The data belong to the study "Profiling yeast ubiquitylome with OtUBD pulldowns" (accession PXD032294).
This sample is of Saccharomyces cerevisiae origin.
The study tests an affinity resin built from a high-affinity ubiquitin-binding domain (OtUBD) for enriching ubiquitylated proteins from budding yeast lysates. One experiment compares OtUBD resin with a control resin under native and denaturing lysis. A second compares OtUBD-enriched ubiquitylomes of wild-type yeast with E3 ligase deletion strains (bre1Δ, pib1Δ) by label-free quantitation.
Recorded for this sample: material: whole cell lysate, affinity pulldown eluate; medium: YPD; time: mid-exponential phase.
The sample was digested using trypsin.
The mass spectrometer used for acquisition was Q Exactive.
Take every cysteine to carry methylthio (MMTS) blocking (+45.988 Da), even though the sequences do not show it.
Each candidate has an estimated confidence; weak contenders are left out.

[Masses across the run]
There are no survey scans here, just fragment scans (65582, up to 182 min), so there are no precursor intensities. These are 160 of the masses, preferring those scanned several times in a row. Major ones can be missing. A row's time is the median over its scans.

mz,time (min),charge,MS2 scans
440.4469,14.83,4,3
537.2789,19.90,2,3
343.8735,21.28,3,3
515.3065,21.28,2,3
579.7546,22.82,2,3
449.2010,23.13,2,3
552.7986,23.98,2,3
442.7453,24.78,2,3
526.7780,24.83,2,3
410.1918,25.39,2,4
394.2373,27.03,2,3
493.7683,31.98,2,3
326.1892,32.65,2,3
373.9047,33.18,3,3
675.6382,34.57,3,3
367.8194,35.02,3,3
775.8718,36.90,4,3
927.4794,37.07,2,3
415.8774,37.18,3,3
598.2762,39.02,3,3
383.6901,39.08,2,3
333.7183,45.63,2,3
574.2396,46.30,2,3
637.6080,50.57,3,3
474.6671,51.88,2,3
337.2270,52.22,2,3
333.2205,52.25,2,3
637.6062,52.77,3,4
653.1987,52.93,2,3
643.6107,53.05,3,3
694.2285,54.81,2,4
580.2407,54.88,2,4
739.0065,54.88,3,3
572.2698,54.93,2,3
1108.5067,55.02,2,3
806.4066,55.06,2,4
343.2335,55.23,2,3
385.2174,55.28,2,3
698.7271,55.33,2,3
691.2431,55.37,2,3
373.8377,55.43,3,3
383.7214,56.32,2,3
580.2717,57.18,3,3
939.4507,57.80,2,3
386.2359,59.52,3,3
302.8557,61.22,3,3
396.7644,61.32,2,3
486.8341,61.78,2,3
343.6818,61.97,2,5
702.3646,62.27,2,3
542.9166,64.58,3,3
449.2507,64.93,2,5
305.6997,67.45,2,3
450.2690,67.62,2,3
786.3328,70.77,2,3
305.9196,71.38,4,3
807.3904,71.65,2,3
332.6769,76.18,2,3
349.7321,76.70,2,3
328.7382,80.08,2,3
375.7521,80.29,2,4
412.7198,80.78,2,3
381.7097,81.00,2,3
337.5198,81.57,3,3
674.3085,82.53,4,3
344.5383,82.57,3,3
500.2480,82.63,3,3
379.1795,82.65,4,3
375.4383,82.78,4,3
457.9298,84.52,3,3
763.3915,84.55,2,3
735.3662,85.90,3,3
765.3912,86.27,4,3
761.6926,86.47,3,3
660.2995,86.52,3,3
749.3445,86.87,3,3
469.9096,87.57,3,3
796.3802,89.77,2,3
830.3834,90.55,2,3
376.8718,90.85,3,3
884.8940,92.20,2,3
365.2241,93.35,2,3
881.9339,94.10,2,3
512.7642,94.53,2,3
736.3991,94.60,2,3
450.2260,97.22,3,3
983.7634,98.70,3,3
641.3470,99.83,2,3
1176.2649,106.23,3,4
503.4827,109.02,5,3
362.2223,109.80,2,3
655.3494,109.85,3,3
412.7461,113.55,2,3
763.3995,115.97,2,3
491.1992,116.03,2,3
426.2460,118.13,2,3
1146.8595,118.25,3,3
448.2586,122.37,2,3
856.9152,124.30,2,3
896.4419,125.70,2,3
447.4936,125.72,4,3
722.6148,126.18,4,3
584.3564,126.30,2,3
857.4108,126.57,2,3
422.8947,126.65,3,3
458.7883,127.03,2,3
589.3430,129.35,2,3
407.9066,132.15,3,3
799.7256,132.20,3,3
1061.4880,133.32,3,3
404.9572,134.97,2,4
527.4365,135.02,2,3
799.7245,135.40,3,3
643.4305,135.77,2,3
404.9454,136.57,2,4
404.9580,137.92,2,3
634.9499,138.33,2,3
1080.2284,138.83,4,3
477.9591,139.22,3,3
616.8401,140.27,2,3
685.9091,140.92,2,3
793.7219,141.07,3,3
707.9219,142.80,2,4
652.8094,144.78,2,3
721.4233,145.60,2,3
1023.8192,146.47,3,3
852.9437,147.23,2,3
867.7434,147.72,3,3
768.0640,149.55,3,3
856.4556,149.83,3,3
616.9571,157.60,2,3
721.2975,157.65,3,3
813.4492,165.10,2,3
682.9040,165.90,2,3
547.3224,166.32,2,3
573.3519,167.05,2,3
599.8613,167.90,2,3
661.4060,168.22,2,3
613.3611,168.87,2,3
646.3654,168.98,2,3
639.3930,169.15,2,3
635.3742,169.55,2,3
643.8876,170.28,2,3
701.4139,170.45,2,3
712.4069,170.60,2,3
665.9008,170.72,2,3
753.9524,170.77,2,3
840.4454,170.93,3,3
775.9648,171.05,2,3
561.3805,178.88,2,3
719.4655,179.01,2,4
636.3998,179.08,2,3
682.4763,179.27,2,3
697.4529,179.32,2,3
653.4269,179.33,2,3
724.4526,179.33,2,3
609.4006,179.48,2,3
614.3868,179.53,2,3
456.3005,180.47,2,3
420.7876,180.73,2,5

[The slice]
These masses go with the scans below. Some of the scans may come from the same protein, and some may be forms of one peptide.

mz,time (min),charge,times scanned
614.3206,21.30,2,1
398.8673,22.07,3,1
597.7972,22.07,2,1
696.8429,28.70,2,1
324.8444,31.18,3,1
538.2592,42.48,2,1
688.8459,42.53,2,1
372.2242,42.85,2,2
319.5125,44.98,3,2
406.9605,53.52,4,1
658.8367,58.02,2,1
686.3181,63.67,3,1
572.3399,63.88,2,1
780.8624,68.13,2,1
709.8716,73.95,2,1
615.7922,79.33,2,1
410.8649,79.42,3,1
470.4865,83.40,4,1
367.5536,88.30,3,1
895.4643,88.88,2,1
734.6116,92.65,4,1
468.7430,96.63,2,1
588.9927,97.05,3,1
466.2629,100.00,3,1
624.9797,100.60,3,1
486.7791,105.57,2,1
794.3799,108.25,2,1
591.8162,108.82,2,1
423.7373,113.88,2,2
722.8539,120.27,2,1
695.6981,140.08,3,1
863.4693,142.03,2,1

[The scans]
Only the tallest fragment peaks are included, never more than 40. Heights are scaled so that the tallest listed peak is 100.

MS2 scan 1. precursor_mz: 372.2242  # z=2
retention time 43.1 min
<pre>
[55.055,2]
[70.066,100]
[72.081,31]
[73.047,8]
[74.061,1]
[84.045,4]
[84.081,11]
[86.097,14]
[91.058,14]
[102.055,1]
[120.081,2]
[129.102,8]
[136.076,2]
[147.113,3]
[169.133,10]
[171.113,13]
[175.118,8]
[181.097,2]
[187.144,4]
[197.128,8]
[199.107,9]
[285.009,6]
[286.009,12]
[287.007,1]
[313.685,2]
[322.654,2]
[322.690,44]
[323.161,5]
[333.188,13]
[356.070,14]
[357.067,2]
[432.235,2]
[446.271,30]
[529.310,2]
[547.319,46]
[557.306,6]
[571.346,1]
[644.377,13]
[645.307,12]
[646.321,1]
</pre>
Peptide call: VPTLASR (prob. 0.98)
Protein: Sterol esterase 1 (YEH1, Q07804)
Peak assignments: imm P at 70.066; imm V at 72.081; imm T at 74.061; imm L/I at 86.097; a2 at 169.133; int. PT-CO at 171.113; y1 at 175.118; int. PT-H2O at 181.097; b2 at 197.128; int. PT at 199.107; y6-H2O++ at 313.685; y6++ at 322.690; y3 at 333.188; y4 at 446.271; y5-H2O at 529.310; y5 at 547.319; y6 at 644.377

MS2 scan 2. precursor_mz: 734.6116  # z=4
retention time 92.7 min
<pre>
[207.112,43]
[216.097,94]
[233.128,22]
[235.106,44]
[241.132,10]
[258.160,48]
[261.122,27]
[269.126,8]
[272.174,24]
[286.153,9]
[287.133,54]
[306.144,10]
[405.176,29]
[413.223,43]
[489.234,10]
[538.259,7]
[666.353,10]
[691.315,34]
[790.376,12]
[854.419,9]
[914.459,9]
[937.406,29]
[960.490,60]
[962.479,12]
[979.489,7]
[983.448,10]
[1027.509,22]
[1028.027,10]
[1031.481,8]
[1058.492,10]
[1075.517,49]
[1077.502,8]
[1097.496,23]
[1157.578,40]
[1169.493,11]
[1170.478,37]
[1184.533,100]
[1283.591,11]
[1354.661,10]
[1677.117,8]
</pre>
Peptide call: TNAYATPYLDLEHDKKN(+0.98)GIVYDHTR (prob. 0.90)
Protein: Sterol esterase 1 (YEH1, Q07804)
Peak assignments: y3++ at 207.112; b2 at 216.097; int. PY-CO at 233.128; int. AY at 235.106; y2-H2O at 258.160; int. PY at 261.122; b3-H2O at 269.126; b3 at 287.133; int. AYA at 306.144; y3 at 413.223; int. PYLD at 489.234; y9++ at 538.259; y11++ at 666.353; y5 at 691.315; y6 at 790.376; y8 at 960.490; y16-NH3++ at 962.479; y17++ at 1027.509; y9-NH3 at 1058.492; y9 at 1075.517; y19++ at 1157.578

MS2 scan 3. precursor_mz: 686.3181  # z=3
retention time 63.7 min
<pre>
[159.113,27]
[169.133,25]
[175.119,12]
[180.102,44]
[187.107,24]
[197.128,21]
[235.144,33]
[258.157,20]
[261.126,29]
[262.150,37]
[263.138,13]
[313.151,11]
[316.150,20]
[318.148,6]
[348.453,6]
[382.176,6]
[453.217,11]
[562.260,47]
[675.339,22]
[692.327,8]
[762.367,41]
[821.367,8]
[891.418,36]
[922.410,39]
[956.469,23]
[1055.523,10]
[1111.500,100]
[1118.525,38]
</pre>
Peptide call: YVSYNPSQPVTENTSNEK (prob. 0.90)
Protein: Bud site selection protein 3 (BUD3, P25558)
Peak assignments: a2 at 235.144; b2 at 263.138; y6 at 692.327; y7 at 821.367; y8 at 922.410; y10 at 1118.525

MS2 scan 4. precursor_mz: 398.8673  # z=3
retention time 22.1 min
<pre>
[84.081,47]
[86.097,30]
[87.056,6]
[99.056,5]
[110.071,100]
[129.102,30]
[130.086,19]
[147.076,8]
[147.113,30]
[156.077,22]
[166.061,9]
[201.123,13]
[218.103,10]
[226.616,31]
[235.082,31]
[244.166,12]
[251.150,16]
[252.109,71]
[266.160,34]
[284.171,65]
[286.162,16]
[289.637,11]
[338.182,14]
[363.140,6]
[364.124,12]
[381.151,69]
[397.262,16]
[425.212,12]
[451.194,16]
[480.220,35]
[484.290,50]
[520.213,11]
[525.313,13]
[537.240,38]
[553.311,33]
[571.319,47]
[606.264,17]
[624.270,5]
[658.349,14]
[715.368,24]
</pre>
Peptide call: NHEVGSSSLHK (prob. 0.99)
Protein: Sterol esterase 1 (YEH1, Q07804)
Peak assignments: imm K-NH3 at 84.081; imm L/I at 86.097; a1 at 87.056; imm H at 110.071; y1-H2O at 129.102; y1-NH3 at 130.086; y1 at 147.113; int. SL at 201.123; b2-NH3 at 235.082; int. LH at 251.150; b2 at 252.109; y2-H2O at 266.160; y2 at 284.171; y5++ at 286.162; int. SLH at 338.182; b3-H2O at 363.140; b3-NH3 at 364.124; b3 at 381.151; y3 at 397.262; int. SSLH at 425.212; b4 at 480.220; y4 at 484.290; b5-NH3 at 520.213; b5 at 537.240; y5-H2O at 553.311; y5 at 571.319; b6-H2O at 606.264; b6 at 624.270; y6 at 658.349; y7 at 715.368

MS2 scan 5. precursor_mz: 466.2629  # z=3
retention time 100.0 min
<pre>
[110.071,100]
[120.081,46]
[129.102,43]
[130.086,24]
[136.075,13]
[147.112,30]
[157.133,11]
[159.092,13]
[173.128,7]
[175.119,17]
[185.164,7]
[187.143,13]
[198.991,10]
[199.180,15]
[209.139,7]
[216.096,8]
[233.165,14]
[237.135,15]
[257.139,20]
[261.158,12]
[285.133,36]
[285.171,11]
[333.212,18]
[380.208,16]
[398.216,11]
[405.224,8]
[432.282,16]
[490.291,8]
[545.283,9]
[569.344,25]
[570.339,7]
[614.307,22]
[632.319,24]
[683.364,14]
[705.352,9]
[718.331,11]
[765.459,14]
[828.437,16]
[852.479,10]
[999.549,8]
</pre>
Peptide call: HFLFSPVHVSVK (prob. 0.99)
Protein: Sterol esterase 1 (YEH1, Q07804)
Peak assignments: imm H at 110.071; imm F at 120.081; y1-H2O at 129.102; y1-NH3 at 130.086; y1 at 147.112; int. VH-CO at 209.139; int. FL-CO at 233.165; int. VH at 237.135; a2 at 257.139; int. FL at 261.158; b2 at 285.133; y5++ at 285.171; y3 at 333.212; b3-H2O at 380.208; b3 at 398.216; y4 at 432.282; b4 at 545.283; y5 at 569.344; b5-H2O at 614.307; b5 at 632.319; y7 at 765.459; b7 at 828.437; y8 at 852.479; y9 at 999.549

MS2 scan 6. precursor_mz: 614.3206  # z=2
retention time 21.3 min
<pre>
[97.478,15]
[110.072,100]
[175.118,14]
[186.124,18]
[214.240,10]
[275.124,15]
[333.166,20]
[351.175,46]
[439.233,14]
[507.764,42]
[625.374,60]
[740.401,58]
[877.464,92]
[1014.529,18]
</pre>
Peptide call: NVHHDHVLTR (prob. 0.99)
Protein: Sterol esterase 1 (YEH1, Q07804)
Peak assignments: imm H at 110.072; y1 at 175.118; a2 at 186.124; int. HH at 275.124; b3-H2O at 333.166; b3 at 351.175; y7++ at 439.233; y8++ at 507.764; y5 at 625.374; y6 at 740.401; y7 at 877.464; y8 at 1014.529

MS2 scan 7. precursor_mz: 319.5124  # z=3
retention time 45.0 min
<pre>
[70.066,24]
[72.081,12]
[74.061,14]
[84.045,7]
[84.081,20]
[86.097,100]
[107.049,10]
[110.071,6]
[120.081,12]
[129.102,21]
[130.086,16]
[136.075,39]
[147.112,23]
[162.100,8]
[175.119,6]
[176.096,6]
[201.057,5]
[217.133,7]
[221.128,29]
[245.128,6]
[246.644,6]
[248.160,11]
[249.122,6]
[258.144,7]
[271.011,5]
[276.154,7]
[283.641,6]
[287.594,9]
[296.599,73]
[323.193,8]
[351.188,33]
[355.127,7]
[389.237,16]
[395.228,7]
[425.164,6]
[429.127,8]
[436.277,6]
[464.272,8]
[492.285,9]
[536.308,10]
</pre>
Peptide call: ILTHDVMK (prob. 0.60) / something unlisted (prob. 0.40)
Protein: Calcium-transporting ATPase 1 (PMR1, P13586), if the peptide is right
Peak assignments: imm V at 72.081; y1++ at 74.061; imm K-NH3 at 84.081; imm L/I at 86.097; imm H at 110.071; y1-H2O at 129.102; y1-NH3 at 130.086; y1 at 147.112
Probably co-isolated: RGHLPFTK/3 at m/z 319.19, with y2 at 248.160; b3 at 351.188; y3 at 395.228; b4 at 464.272; y4 at 492.285

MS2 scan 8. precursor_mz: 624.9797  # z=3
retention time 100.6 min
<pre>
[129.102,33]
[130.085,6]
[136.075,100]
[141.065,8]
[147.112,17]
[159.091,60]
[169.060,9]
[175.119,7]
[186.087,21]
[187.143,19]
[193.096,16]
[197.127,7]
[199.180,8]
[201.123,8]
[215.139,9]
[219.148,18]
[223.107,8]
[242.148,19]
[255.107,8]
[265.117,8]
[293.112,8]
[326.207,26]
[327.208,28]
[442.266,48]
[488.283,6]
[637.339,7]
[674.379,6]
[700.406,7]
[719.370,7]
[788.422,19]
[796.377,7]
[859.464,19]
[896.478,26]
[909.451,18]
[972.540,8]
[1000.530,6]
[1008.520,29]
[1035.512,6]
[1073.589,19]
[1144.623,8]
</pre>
Peptide call: ANSYYEATLADELKQR isolated at M+1 (prob. 0.99)
Protein: ADP-ribosylation factor GTPase-activating protein effector protein 2 (AGE2, P40529)
Peak assignments: imm Y at 136.075; b2-NH3 at 169.060; y1 at 175.119; b2 at 186.087; b3-H2O at 255.107; y11++ at 637.339; y6 at 788.422; y7 at 859.464; y8 at 972.540; y9 at 1073.589; y10 at 1144.623

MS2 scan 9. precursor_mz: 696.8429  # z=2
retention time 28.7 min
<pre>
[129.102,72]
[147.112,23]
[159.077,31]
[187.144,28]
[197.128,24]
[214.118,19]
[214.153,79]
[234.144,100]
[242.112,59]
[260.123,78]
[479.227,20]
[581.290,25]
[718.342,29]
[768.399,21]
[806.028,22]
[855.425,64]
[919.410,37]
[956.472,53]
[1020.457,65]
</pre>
Peptide call: TGTLTSNHM(+15.99)TVSK (prob. 0.99)
Protein: Calcium-transporting ATPase 1 (PMR1, P13586)
Peak assignments: y1-H2O at 129.102; y1 at 147.112; b2 at 159.077; y2 at 234.144; b3-H2O at 242.112; b3 at 260.123; y5 at 581.290; y6 at 718.342; y7-CH4SO at 768.399; y8-CH4SO at 855.425; y9-CH4SO at 956.472

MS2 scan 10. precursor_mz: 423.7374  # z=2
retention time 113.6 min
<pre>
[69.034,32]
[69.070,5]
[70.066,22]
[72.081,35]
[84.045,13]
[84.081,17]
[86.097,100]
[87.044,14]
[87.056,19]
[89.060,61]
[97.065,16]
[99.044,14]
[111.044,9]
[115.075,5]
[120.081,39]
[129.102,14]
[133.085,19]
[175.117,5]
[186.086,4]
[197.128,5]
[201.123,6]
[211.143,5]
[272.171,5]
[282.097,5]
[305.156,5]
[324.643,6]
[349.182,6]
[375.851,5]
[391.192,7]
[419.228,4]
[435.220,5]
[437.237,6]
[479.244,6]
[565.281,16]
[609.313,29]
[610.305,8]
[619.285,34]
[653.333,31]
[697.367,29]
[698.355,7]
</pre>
Peptide call: unknown

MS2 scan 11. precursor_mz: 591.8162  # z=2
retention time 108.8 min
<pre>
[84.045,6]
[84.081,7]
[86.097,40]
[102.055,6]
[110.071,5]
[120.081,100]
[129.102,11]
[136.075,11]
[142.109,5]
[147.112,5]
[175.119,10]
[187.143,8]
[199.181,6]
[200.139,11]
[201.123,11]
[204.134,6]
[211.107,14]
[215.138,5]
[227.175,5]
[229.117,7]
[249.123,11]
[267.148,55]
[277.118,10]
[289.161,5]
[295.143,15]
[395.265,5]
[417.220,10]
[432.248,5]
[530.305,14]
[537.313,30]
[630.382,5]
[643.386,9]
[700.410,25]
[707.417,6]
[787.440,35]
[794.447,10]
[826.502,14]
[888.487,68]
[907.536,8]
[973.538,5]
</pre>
Peptide call: FFTSGLLQNR (prob. 0.99)
Protein: Bud site selection protein 3 (BUD3, P25558)
Peak assignments: imm Q-NH3 at 84.045; imm L/I at 86.097; imm F at 120.081; y1 at 175.119; int. LL-CO at 199.181; int. LL at 227.175; int. FT at 249.123; a2 at 267.148; y2 at 289.161; b2 at 295.143; y3 at 417.220; y4 at 530.305; y5 at 643.386; y6 at 700.410; y7 at 787.440; y8 at 888.487

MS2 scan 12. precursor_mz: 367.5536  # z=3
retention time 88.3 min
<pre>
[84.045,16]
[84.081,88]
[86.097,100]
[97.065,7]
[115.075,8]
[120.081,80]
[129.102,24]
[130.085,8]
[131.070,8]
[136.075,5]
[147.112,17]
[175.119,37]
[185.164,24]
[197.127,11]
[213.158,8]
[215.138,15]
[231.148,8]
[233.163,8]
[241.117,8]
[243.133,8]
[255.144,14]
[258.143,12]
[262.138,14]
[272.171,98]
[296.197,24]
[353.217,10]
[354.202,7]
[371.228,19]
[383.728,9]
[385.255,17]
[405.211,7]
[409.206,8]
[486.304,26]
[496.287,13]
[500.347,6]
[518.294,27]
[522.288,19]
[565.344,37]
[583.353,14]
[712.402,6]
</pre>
Peptide call: KEIFPTIPR (prob. 0.99)
Protein: Bud site selection protein 3 (BUD3, P25558)
Peak assignments: imm E-H2O at 84.045; imm K-NH3 at 84.081; imm L/I at 86.097; imm F at 120.081; y1 at 175.119; int. TI-H2O at 197.127; int. TI at 215.138; b2-NH3 at 241.117; int. EI at 243.133; y2-NH3 at 255.144; b2 at 258.143; y2 at 272.171; b3-H2O at 353.217; b3-NH3 at 354.202; b3 at 371.228; y3 at 385.255; y4 at 486.304; b4 at 518.294; y5-H2O at 565.344; y5 at 583.353

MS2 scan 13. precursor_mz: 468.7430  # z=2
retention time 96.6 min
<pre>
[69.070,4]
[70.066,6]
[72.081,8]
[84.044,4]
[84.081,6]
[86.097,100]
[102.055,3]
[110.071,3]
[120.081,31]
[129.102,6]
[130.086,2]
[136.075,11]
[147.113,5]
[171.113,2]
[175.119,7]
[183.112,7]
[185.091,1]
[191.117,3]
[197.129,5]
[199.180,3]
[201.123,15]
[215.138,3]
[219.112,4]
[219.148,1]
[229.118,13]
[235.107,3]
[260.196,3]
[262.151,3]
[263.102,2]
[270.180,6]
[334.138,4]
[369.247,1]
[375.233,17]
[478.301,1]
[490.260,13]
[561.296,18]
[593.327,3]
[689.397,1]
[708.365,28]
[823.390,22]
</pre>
Peptide call: IDFADLSR (prob. 0.99)
Protein: Bud site selection protein 3 (BUD3, P25558)
Peak assignments: imm L/I at 86.097; imm F at 120.081; y1 at 175.119; int. FA-CO at 191.117; a2 at 201.123; int. FA at 219.112; b2 at 229.118; int. DF-CO at 235.107; y2 at 262.151; int. DF at 263.102; int. DFA at 334.138; y3 at 375.233; y4 at 490.260; y5 at 561.296; y6 at 708.365; y7 at 823.390

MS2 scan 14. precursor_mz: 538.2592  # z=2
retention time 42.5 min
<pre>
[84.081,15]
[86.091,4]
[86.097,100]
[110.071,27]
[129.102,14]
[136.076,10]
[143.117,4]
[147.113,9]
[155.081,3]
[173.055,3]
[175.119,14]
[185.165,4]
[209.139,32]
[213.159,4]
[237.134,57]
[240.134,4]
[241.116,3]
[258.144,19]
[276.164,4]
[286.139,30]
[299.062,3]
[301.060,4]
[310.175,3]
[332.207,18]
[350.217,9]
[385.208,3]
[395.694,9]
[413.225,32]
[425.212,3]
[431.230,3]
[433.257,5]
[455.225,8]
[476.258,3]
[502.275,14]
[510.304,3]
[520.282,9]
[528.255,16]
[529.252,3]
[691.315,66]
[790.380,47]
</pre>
Against scan 2, the neutral mass is about 1859.91 Da lighter. Shared peaks include that scan's y3, y5 and y6.
Peptide call: N(+0.98)GIVYDHTR (prob. 0.98)
Protein: Sterol esterase 1 (YEH1, Q07804)
Peak assignments: imm L/I at 86.097; imm H at 110.071; imm Y at 136.076; b2 at 173.055; y1 at 175.119; int. IV-CO at 185.165; int. IV at 213.159; a3 at 258.144; y2 at 276.164; b3 at 286.139; b4 at 385.208; y6++ at 395.694; y3 at 413.225; y4 at 528.255; precursor-H2O++ at 529.252; y5 at 691.315; y6 at 790.380

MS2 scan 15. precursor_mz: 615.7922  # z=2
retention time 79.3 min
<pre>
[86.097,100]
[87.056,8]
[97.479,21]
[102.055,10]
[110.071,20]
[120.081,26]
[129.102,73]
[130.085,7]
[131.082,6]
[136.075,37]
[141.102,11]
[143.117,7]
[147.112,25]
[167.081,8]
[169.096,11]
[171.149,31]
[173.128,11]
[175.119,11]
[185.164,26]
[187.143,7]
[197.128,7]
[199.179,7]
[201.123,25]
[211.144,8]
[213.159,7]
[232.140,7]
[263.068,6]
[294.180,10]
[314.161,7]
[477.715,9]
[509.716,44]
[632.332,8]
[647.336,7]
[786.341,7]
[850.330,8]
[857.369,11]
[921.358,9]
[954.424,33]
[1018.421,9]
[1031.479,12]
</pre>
Peptide call: LVPAECHLM(+15.99)R (prob. 0.90)
Protein: Calcium-transporting ATPase 1 (PMR1, P13586)
Peak assignments: imm L/I at 86.097; imm E at 102.055; imm H at 110.071; y1 at 175.119; a2 at 185.164; b2 at 213.159; y8-CH4SO++ at 477.715; y8++ at 509.716; y6 at 850.330; y7-CH4SO at 857.369; y7 at 921.358; y8-CH4SO at 954.424; y8 at 1018.421

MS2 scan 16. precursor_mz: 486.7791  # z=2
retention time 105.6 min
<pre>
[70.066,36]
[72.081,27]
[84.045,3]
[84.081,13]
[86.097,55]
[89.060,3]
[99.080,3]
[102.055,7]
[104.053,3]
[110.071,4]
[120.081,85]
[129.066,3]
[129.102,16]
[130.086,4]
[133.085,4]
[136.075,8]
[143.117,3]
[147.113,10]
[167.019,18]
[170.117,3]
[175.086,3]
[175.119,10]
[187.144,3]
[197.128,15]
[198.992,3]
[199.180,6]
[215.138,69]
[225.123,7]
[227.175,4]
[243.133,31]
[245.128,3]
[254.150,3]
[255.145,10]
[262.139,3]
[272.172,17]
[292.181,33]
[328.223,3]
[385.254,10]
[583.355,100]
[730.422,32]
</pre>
Against scan 12, the neutral mass is about 128.10 Da lighter. The peaks in common include scan 12's y1, y2, y3 and y5. Shifted by that mass: that scan's b3 to 243.133 (b2 here).
Peptide call: EIFPTIPR (prob. 0.99)
Protein: Bud site selection protein 3 (BUD3, P25558)
Peak assignments: imm P at 70.066; imm E-H2O at 84.045; imm L/I at 86.097; a1 at 102.055; imm F at 120.081; y1 at 175.119; a2 at 215.138; b2-H2O at 225.123; b2 at 243.133; int. FP at 245.128; y2-NH3 at 255.145; y2 at 272.172; y5++ at 292.181; y3 at 385.254; y5 at 583.355; y6 at 730.422

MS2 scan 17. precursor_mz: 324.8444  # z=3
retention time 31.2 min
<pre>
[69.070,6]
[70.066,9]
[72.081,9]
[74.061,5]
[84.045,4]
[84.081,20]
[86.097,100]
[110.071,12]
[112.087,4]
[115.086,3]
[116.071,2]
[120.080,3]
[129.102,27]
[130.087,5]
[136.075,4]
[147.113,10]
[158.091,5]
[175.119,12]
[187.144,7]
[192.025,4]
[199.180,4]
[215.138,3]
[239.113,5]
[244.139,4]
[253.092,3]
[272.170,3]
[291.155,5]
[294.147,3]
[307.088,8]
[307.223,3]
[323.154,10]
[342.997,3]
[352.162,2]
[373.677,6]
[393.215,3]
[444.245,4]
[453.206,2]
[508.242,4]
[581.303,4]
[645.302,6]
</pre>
Peptide call: ILTHDVM(+15.99)K (prob. 0.99)
Protein: Calcium-transporting ATPase 1 (PMR1, P13586)
Peak assignments: imm V at 72.081; y1++ at 74.061; imm K-NH3 at 84.081; imm L/I at 86.097; imm H at 110.071; y1-H2O at 129.102; y1-NH3 at 130.087; y1 at 147.113; int. LT-CO at 187.144; a2 at 199.180; int. LT at 215.138; int. TH at 239.113; int. HD at 253.092; y5-CH4SO++ at 291.155; y2 at 294.147; y5++ at 323.154; int. HDV at 352.162; y6++ at 373.677; y3 at 393.215; y4-CH4SO at 444.245; int. THDV at 453.206; y4 at 508.242; y5-CH4SO at 581.303; y5 at 645.302

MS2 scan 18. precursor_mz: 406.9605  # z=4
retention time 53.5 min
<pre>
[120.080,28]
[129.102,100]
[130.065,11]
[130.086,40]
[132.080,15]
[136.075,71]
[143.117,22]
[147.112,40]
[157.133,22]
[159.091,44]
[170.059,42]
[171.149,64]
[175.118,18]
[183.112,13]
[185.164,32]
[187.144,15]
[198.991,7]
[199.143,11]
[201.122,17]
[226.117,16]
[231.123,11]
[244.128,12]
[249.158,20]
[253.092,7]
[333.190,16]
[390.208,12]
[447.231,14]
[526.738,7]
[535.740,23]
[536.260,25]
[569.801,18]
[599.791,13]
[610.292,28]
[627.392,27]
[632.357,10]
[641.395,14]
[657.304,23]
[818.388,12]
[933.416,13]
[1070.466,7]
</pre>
Peptide call: VVLDKHDAHYNWK (prob. 0.99)
Protein: Bud site selection protein 3 (BUD3, P25558)
Peak assignments: y1-H2O at 129.102; y1-NH3 at 130.086; imm Y at 136.075; y1 at 147.112; imm W at 159.091; a2 at 171.149; b2 at 199.143; int. DK at 244.128; int. HD at 253.092; y2 at 333.190; y3 at 447.231; y8-H2O++ at 526.738; y8++ at 535.740; y9++ at 599.791; y4 at 610.292; y10++ at 657.304; y6 at 818.388; y7 at 933.416; y8 at 1070.466

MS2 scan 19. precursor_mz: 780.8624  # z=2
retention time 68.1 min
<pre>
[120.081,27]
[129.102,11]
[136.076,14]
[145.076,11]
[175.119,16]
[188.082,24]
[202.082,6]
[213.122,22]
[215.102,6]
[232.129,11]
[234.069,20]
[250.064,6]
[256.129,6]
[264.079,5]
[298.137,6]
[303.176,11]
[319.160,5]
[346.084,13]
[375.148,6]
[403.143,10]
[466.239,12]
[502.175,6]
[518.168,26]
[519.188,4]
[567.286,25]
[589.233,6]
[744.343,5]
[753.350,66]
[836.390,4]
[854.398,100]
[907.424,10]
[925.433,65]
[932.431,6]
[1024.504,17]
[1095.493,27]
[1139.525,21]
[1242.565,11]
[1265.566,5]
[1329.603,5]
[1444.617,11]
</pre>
Peptide call: KKNEEDSTYFSNV (prob. 0.90)
Protein: Calcium-transporting ATPase 1 (PMR1, P13586)
Peak assignments: imm F at 120.081; imm Y at 136.076; y2-NH3 at 215.102; y2 at 232.129; y3 at 319.160; b6 at 744.343; b8 at 932.431; b9 at 1095.493; b10 at 1242.565; b11 at 1329.603

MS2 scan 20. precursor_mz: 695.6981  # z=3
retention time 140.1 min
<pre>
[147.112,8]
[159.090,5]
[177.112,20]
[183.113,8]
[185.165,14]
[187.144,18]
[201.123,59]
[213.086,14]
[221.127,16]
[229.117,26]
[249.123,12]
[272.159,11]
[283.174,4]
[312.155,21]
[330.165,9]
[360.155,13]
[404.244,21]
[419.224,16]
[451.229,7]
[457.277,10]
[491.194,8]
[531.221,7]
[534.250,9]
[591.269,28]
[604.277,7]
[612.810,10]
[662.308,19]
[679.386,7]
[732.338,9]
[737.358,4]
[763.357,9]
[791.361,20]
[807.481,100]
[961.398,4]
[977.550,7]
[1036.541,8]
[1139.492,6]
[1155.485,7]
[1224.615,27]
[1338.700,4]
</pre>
Peptide call: DLTFTGLIGMNDPPRPNVK (prob. 0.90)
Protein: Calcium-transporting ATPase 1 (PMR1, P13586)
Peak assignments: y1 at 147.112; a2 at 201.123; int. DP at 213.086; int. TF-CO at 221.127; b2 at 229.117; int. TF at 249.123; int. TGL at 272.159; b3-H2O at 312.155; b3 at 330.165; y7++ at 404.244; int. FTGL at 419.224; y4 at 457.277; y11++ at 612.810; y7 at 807.481; y9 at 1036.541; y11 at 1224.615

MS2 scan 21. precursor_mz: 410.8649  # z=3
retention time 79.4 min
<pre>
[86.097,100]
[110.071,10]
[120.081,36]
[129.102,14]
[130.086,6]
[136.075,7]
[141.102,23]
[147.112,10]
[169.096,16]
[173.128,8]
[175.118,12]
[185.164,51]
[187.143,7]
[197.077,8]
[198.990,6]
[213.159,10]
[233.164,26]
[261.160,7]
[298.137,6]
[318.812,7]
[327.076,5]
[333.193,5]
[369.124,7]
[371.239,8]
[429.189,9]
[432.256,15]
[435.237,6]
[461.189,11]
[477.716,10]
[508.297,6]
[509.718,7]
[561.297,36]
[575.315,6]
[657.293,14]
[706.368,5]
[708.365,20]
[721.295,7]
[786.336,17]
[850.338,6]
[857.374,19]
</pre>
The same neutral mass as scan 15, at another charge and at about the same time. The peaks in common include scan 15's b2, y1, y6 and y8++.
Peptide call: LVPAECHLM(+15.99)R (prob. 0.99)
Protein: Calcium-transporting ATPase 1 (PMR1, P13586)
Peak assignments: imm L/I at 86.097; imm H at 110.071; y1 at 175.118; a2 at 185.164; b2 at 213.159; int. PAE at 298.137; y3-CH4SO at 371.239; y7-CH4SO++ at 429.189; y3 at 435.237; y7++ at 461.189; y8-CH4SO++ at 477.716; y4-CH4SO at 508.297; y8++ at 509.718; y5-CH4SO at 657.293; y5 at 721.295; y6-CH4SO at 786.336; y6 at 850.338; y7-CH4SO at 857.374

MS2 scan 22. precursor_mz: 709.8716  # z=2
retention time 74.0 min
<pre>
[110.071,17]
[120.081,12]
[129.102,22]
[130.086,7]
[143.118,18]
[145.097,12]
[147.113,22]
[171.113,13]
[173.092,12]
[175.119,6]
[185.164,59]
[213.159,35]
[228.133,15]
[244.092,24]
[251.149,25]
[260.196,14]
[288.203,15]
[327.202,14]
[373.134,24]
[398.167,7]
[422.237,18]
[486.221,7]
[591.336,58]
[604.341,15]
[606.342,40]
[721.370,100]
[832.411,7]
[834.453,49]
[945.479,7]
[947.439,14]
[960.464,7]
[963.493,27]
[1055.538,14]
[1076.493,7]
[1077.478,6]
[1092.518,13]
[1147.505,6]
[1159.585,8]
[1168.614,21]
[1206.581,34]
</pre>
Peptide call: VLNEEIN(+0.98)GLSTTK (prob. 0.99)
Protein: Bud site selection protein 3 (BUD3, P25558)
Peak assignments: y1-H2O at 129.102; y1-NH3 at 130.086; int. GL-CO at 143.118; y1 at 147.113; int. GL at 171.113; a2 at 185.164; b2 at 213.159; int. LN at 228.133; int. NE at 244.092; b3 at 327.202; int. NEE at 373.134; int. LNEE at 486.221; y6 at 606.342; y7 at 721.370; y8 at 834.453; y9-H2O at 945.479; y9 at 963.493; y11 at 1206.581

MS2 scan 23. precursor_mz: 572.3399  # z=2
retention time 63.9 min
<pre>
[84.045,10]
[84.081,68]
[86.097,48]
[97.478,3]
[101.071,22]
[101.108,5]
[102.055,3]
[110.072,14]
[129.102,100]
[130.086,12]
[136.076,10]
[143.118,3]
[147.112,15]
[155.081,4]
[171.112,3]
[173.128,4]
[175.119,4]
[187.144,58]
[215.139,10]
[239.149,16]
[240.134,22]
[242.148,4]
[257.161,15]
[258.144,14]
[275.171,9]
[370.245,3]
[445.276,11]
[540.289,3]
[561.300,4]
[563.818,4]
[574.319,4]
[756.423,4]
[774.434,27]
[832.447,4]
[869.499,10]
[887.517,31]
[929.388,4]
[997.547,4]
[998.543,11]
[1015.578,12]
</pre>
Peptide call: KQISLEGLQK (prob. 0.99)
Protein: Endoplasmic reticulum transmembrane protein 1 (YET1, P35723)
Peak assignments: imm E-H2O at 84.045; imm K-NH3 at 84.081; imm L/I at 86.097; imm Q at 101.071; a1 at 101.108; imm E at 102.055; y1-H2O at 129.102; y1-NH3 at 130.086; int. GL-CO at 143.118; y1 at 147.112; int. GL at 171.112; b2-H2O at 239.149; b2-NH3 at 240.134; int. QI at 242.148; b2 at 257.161; y2-NH3 at 258.144; y2 at 275.171; b3 at 370.245; y4 at 445.276; precursor-NH3++ at 563.818; y5 at 574.319; b7 at 756.423; y7 at 774.434; b8 at 869.499; y8 at 887.517; y9-NH3 at 998.543; y9 at 1015.578

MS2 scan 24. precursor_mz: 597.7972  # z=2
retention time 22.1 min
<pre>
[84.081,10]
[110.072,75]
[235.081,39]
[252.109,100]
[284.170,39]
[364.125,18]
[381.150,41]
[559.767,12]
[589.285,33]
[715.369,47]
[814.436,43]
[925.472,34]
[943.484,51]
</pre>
Same neutral mass as scan 4, at another charge and at about the same time. Recurring here: scan 4's b2, b3, y2 and y7.
Peptide call: NHEVGSSSLHK (prob. 0.90)
Protein: Sterol esterase 1 (YEH1, Q07804)
Peak assignments: imm K-NH3 at 84.081; imm H at 110.072; b2-NH3 at 235.081; b2 at 252.109; y2 at 284.170; b3-NH3 at 364.125; b3 at 381.150; precursor-NH3++ at 589.285; y7 at 715.369; y8 at 814.436; y9-H2O at 925.472; y9 at 943.484

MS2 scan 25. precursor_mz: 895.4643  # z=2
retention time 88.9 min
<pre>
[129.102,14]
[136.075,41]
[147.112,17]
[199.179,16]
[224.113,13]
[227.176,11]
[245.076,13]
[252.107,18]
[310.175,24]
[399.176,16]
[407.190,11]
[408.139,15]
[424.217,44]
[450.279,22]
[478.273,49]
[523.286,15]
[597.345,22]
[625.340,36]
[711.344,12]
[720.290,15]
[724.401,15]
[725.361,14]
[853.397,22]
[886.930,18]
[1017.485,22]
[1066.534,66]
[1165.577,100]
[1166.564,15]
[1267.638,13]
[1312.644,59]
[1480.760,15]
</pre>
Peptide call: LINHFVNVESNVNYK (prob. 0.99)
Protein: Sterol esterase 1 (YEH1, Q07804)
Peak assignments: y1-H2O at 129.102; imm Y at 136.075; y1 at 147.112; a2 at 199.179; int. NH-CO at 224.113; b2 at 227.176; int. NH at 252.107; y2 at 310.175; int. NHF at 399.176; y3-NH3 at 407.190; y3 at 424.217; a4 at 450.279; b4 at 478.273; y4 at 523.286; a5 at 597.345; b5 at 625.340; b6 at 724.401; y12++ at 725.361; y7 at 853.397; y9 at 1066.534; y10 at 1165.577; b11 at 1267.638; y11 at 1312.644; b13 at 1480.760

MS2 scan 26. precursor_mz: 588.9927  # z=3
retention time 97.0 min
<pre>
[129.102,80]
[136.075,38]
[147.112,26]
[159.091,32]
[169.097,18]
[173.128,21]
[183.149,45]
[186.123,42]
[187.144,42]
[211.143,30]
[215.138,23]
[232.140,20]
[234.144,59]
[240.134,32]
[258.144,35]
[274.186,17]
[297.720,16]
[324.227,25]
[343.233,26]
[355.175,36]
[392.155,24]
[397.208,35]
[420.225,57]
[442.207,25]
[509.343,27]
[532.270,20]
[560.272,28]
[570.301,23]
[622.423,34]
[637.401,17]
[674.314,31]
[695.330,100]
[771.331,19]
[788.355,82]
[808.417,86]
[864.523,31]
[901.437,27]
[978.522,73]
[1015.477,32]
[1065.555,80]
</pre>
Peptide call: IGKPILQNLNNYYSK (prob. 0.99)
Protein: Sterol esterase 1 (YEH1, Q07804)
Peak assignments: y1-H2O at 129.102; imm Y at 136.075; y1 at 147.112; y2 at 234.144; int. PIL at 324.227; int. NNY at 392.155; y3 at 397.208; b5 at 509.343; y4 at 560.272; b6 at 622.423; y5 at 674.314; y6-NH3 at 771.331; y6 at 788.355; b8 at 864.523; y7 at 901.437; y8 at 1015.477

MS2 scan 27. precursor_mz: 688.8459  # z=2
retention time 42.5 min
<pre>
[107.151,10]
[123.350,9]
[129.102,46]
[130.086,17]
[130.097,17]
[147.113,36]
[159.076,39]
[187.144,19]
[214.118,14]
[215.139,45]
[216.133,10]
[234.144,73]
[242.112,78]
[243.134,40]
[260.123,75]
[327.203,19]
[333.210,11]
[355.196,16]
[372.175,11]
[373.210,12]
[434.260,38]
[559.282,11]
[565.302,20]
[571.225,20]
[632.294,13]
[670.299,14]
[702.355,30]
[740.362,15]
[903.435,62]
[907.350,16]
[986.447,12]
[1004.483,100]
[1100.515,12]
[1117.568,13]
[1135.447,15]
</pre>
Compared with scan 9, the neutral mass is about 15.99 Da lighter. Shared peaks include that scan's b2, b3, y1 and y2. Shifted by that mass: that scan's y5 to 565.302, y6 to 702.355.
Peptide call: TGTLTSNHMTVSK (prob. 0.99)
Protein: Calcium-transporting ATPase 1 (PMR1, P13586)
Peak assignments: y1-H2O at 129.102; y1-NH3 at 130.086; y1 at 147.113; b2 at 159.076; int. TL-CO at 187.144; int. TL at 215.139; y2-H2O at 216.133; y2 at 234.144; b3-H2O at 242.112; b3 at 260.123; y3 at 333.210; b4-H2O at 355.196; b4 at 373.210; y4 at 434.260; y10++ at 559.282; y5 at 565.302; y6 at 702.355; y8 at 903.435; y9 at 1004.483; y10 at 1117.568

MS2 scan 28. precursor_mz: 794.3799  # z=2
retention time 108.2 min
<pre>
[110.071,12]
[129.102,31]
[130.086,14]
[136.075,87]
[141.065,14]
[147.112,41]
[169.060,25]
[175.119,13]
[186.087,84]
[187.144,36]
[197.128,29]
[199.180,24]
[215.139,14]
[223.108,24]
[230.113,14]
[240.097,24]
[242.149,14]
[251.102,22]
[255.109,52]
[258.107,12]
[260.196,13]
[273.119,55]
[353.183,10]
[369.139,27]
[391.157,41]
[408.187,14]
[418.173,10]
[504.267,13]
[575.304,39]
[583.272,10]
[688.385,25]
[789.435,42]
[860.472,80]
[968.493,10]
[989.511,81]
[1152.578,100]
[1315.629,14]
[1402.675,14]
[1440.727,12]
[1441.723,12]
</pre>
Peptide call: ANSYYEATLADELK (prob. 0.99)
Protein: ADP-ribosylation factor GTPase-activating protein effector protein 2 (AGE2, P40529)
Peak assignments: y1-H2O at 129.102; y1-NH3 at 130.086; imm Y at 136.075; y1 at 147.112; b2-NH3 at 169.060; b2 at 186.087; int. TL-CO at 187.144; int. TL-H2O at 197.128; int. TL at 215.139; int. SY-CO at 223.108; int. SY at 251.102; b3-H2O at 255.109; y2 at 260.196; b3 at 273.119; b4-H2O at 418.173; y4 at 504.267; y5 at 575.304; y6 at 688.385; y7 at 789.435; y8 at 860.472; y9 at 989.511; y10 at 1152.578; y11 at 1315.629; y12 at 1402.675

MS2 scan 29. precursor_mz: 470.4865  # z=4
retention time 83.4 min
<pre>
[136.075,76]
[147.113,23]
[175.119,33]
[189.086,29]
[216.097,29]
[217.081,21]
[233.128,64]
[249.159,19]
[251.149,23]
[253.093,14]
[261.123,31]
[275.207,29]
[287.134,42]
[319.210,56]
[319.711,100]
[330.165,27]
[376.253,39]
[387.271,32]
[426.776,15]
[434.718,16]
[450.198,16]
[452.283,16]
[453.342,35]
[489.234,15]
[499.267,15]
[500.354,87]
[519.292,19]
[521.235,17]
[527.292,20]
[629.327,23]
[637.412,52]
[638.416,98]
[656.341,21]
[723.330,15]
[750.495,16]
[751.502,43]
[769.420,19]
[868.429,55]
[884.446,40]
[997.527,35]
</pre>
Compared with scan 2, this peptide measures about 1056.50 Da lighter. Recurring here: that scan's b2 and b3. Shifted by that mass, divided by the ion's charge: that scan's y17++ to 499.267 (y8++ here), y19++ to 629.327 (y10++ here).
Peptide call: TNAYATPYLDLEHDKK (prob. 0.99)
Protein: Sterol esterase 1 (YEH1, Q07804)
Peak assignments: imm Y at 136.075; y1 at 147.113; b2 at 216.097; y2 at 275.207; b3 at 287.134; b4 at 450.198; int. PYLD at 489.234; y8++ at 499.267; b5 at 521.235; y4 at 527.292; y10++ at 629.327; y5 at 656.341; y6 at 769.420; y7 at 884.446; y8 at 997.527

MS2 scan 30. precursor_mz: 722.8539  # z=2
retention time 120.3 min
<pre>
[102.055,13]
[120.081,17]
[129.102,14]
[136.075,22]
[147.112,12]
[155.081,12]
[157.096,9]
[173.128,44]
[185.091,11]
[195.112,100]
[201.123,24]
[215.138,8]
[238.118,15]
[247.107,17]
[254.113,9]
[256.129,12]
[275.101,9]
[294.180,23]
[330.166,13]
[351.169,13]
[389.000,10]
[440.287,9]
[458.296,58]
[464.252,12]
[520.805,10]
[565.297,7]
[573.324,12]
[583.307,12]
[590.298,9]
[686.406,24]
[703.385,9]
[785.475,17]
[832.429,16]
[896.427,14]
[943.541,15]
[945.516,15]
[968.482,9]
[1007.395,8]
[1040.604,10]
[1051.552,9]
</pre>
Peptide call: SPSYIELFQGM(+15.99)R isolated at M+1 (prob. 0.35) / something unlisted (prob. 0.65)
Protein: Bud site selection protein 3 (BUD3, P25558), if the peptide is right
Peak assignments: imm E at 102.055; imm F at 120.081; imm Y at 136.075; a2 at 157.096; b2 at 185.091; b3-H2O at 254.113; y6-CH4SO at 703.385; y7-CH4SO at 832.429; y7 at 896.427; y8-CH4SO at 945.516

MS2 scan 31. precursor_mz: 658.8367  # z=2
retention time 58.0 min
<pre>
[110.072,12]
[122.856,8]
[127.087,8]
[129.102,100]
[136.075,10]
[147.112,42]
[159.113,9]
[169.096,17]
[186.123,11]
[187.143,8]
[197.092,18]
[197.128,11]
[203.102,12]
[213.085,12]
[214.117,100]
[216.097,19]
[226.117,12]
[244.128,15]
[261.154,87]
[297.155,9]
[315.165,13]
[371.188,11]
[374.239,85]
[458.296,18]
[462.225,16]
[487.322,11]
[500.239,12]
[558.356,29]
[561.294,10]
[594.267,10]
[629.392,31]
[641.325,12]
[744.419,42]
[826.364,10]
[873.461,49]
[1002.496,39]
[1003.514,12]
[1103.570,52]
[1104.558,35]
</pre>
Peptide call: VNTEEDAAIINK (prob. 0.99)
Protein: Bud site selection protein 3 (BUD3, P25558)
Peak assignments: y1-H2O at 129.102; y1 at 147.112; a2 at 186.123; b2-NH3 at 197.092; b2 at 214.117; int. NT at 216.097; y2-NH3 at 244.128; y2 at 261.154; b3-H2O at 297.155; b3 at 315.165; int. DAAI at 371.188; y3 at 374.239; y4 at 487.322; y5 at 558.356; y6 at 629.392; y7 at 744.419; y8 at 873.461; y9 at 1002.496

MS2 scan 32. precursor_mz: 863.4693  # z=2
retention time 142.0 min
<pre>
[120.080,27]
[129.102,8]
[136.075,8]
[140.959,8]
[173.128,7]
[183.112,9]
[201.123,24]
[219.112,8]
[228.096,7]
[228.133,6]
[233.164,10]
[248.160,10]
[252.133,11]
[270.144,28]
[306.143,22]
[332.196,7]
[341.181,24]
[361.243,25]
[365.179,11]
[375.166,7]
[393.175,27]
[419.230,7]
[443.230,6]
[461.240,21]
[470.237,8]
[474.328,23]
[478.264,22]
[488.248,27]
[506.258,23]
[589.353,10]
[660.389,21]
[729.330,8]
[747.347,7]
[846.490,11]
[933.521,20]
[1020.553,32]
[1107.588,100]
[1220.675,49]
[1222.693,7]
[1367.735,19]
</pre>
Peptide call: LSSAFISSSSVADLITK (prob. 0.99)
Protein: Bud site selection protein 3 (BUD3, P25558)
Peak assignments: imm F at 120.080; y1-H2O at 129.102; a2 at 173.128; b2-H2O at 183.112; b2 at 201.123; int. AF at 219.112; y2 at 248.160; b3-H2O at 270.144; int. SAF at 306.143; int. AFI at 332.196; b4-H2O at 341.181; y3 at 361.243; int. SSAF at 393.175; int. SAFI at 419.230; y4 at 474.328; a5 at 478.264; b5-H2O at 488.248; b5 at 506.258; y5 at 589.353; y6 at 660.389; y8 at 846.490; y9 at 933.521; y10 at 1020.553; y11 at 1107.588; y12 at 1220.675; y13 at 1367.735

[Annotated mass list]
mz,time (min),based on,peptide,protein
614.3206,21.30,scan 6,NVHHDHVLTR,YEH1
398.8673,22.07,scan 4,NHEVGSSSLHK,YEH1
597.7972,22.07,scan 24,NHEVGSSSLHK,YEH1
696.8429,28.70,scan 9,TGTLTSNHM(+15.99)TVSK,PMR1
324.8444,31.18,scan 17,ILTHDVM(+15.99)K,PMR1
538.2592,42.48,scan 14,N(+0.98)GIVYDHTR,YEH1
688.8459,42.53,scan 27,TGTLTSNHMTVSK,PMR1
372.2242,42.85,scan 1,VPTLASR,YEH1
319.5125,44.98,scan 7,ILTHDVMK (uncertain),"PMR1, if the peptide is right"
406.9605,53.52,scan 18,VVLDKHDAHYNWK,BUD3
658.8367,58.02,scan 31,VNTEEDAAIINK,BUD3
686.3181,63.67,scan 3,YVSYNPSQPVTENTSNEK,BUD3
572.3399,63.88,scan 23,KQISLEGLQK,YET1
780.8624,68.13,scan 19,KKNEEDSTYFSNV,PMR1
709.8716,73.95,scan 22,VLNEEIN(+0.98)GLSTTK,BUD3
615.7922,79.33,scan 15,LVPAECHLM(+15.99)R,PMR1
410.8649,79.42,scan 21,LVPAECHLM(+15.99)R,PMR1
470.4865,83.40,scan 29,TNAYATPYLDLEHDKK,YEH1
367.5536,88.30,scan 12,KEIFPTIPR,BUD3
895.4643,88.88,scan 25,LINHFVNVESNVNYK,YEH1
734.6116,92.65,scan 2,TNAYATPYLDLEHDKKN(+0.98)GIVYDHTR,YEH1
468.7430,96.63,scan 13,IDFADLSR,BUD3
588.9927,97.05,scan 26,IGKPILQNLNNYYSK,YEH1
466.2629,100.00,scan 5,HFLFSPVHVSVK,YEH1
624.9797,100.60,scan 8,ANSYYEATLADELKQR isolated at M+1,AGE2
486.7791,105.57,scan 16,EIFPTIPR,BUD3
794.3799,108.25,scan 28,ANSYYEATLADELK,AGE2
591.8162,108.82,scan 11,FFTSGLLQNR,BUD3
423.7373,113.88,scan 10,unknown,-
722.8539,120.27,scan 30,SPSYIELFQGM(+15.99)R isolated at M+1 (only a guess),"BUD3, if the peptide is right"
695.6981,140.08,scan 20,DLTFTGLIGMNDPPRPNVK,PMR1
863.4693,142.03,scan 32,LSSAFISSSSVADLITK,BUD3

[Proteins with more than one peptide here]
- Scans 1, 2, 4, 5, 6, 14, 24, 25, 26 and 29: 9 peptides of Sterol esterase 1 (YEH1, Q07804). These scans cover residues 58-92, 99-109, 274-280, 431-442, 497-511 and 533-547 of its 573 residues.
- Scans 3, 11, 12, 13, 16, 18, 22, 31 and 32: 9 peptides of Bud site selection protein 3 (BUD3, P25558). These scans cover residues 186-195, 295-307, 589-605, 964-981, 1205-1213, 1238-1250, 1264-1275 and 1553-1560 of its 1636 residues. Scan 30 may belong here too.
- Scans 8 and 28: 2 peptides of ADP-ribosylation factor GTPase-activating protein effector protein 2 (AGE2, P40529). These scans cover residues 86-101 of its 298 residues.
- Scans 9, 15, 17, 19, 20, 21 and 27: 5 peptides of Calcium-transporting ATPase 1 (PMR1, P13586). These scans cover residues 148-157, 373-385, 569-587, 806-813 and 938-950 of its 950 residues. Scan 7 may belong here too.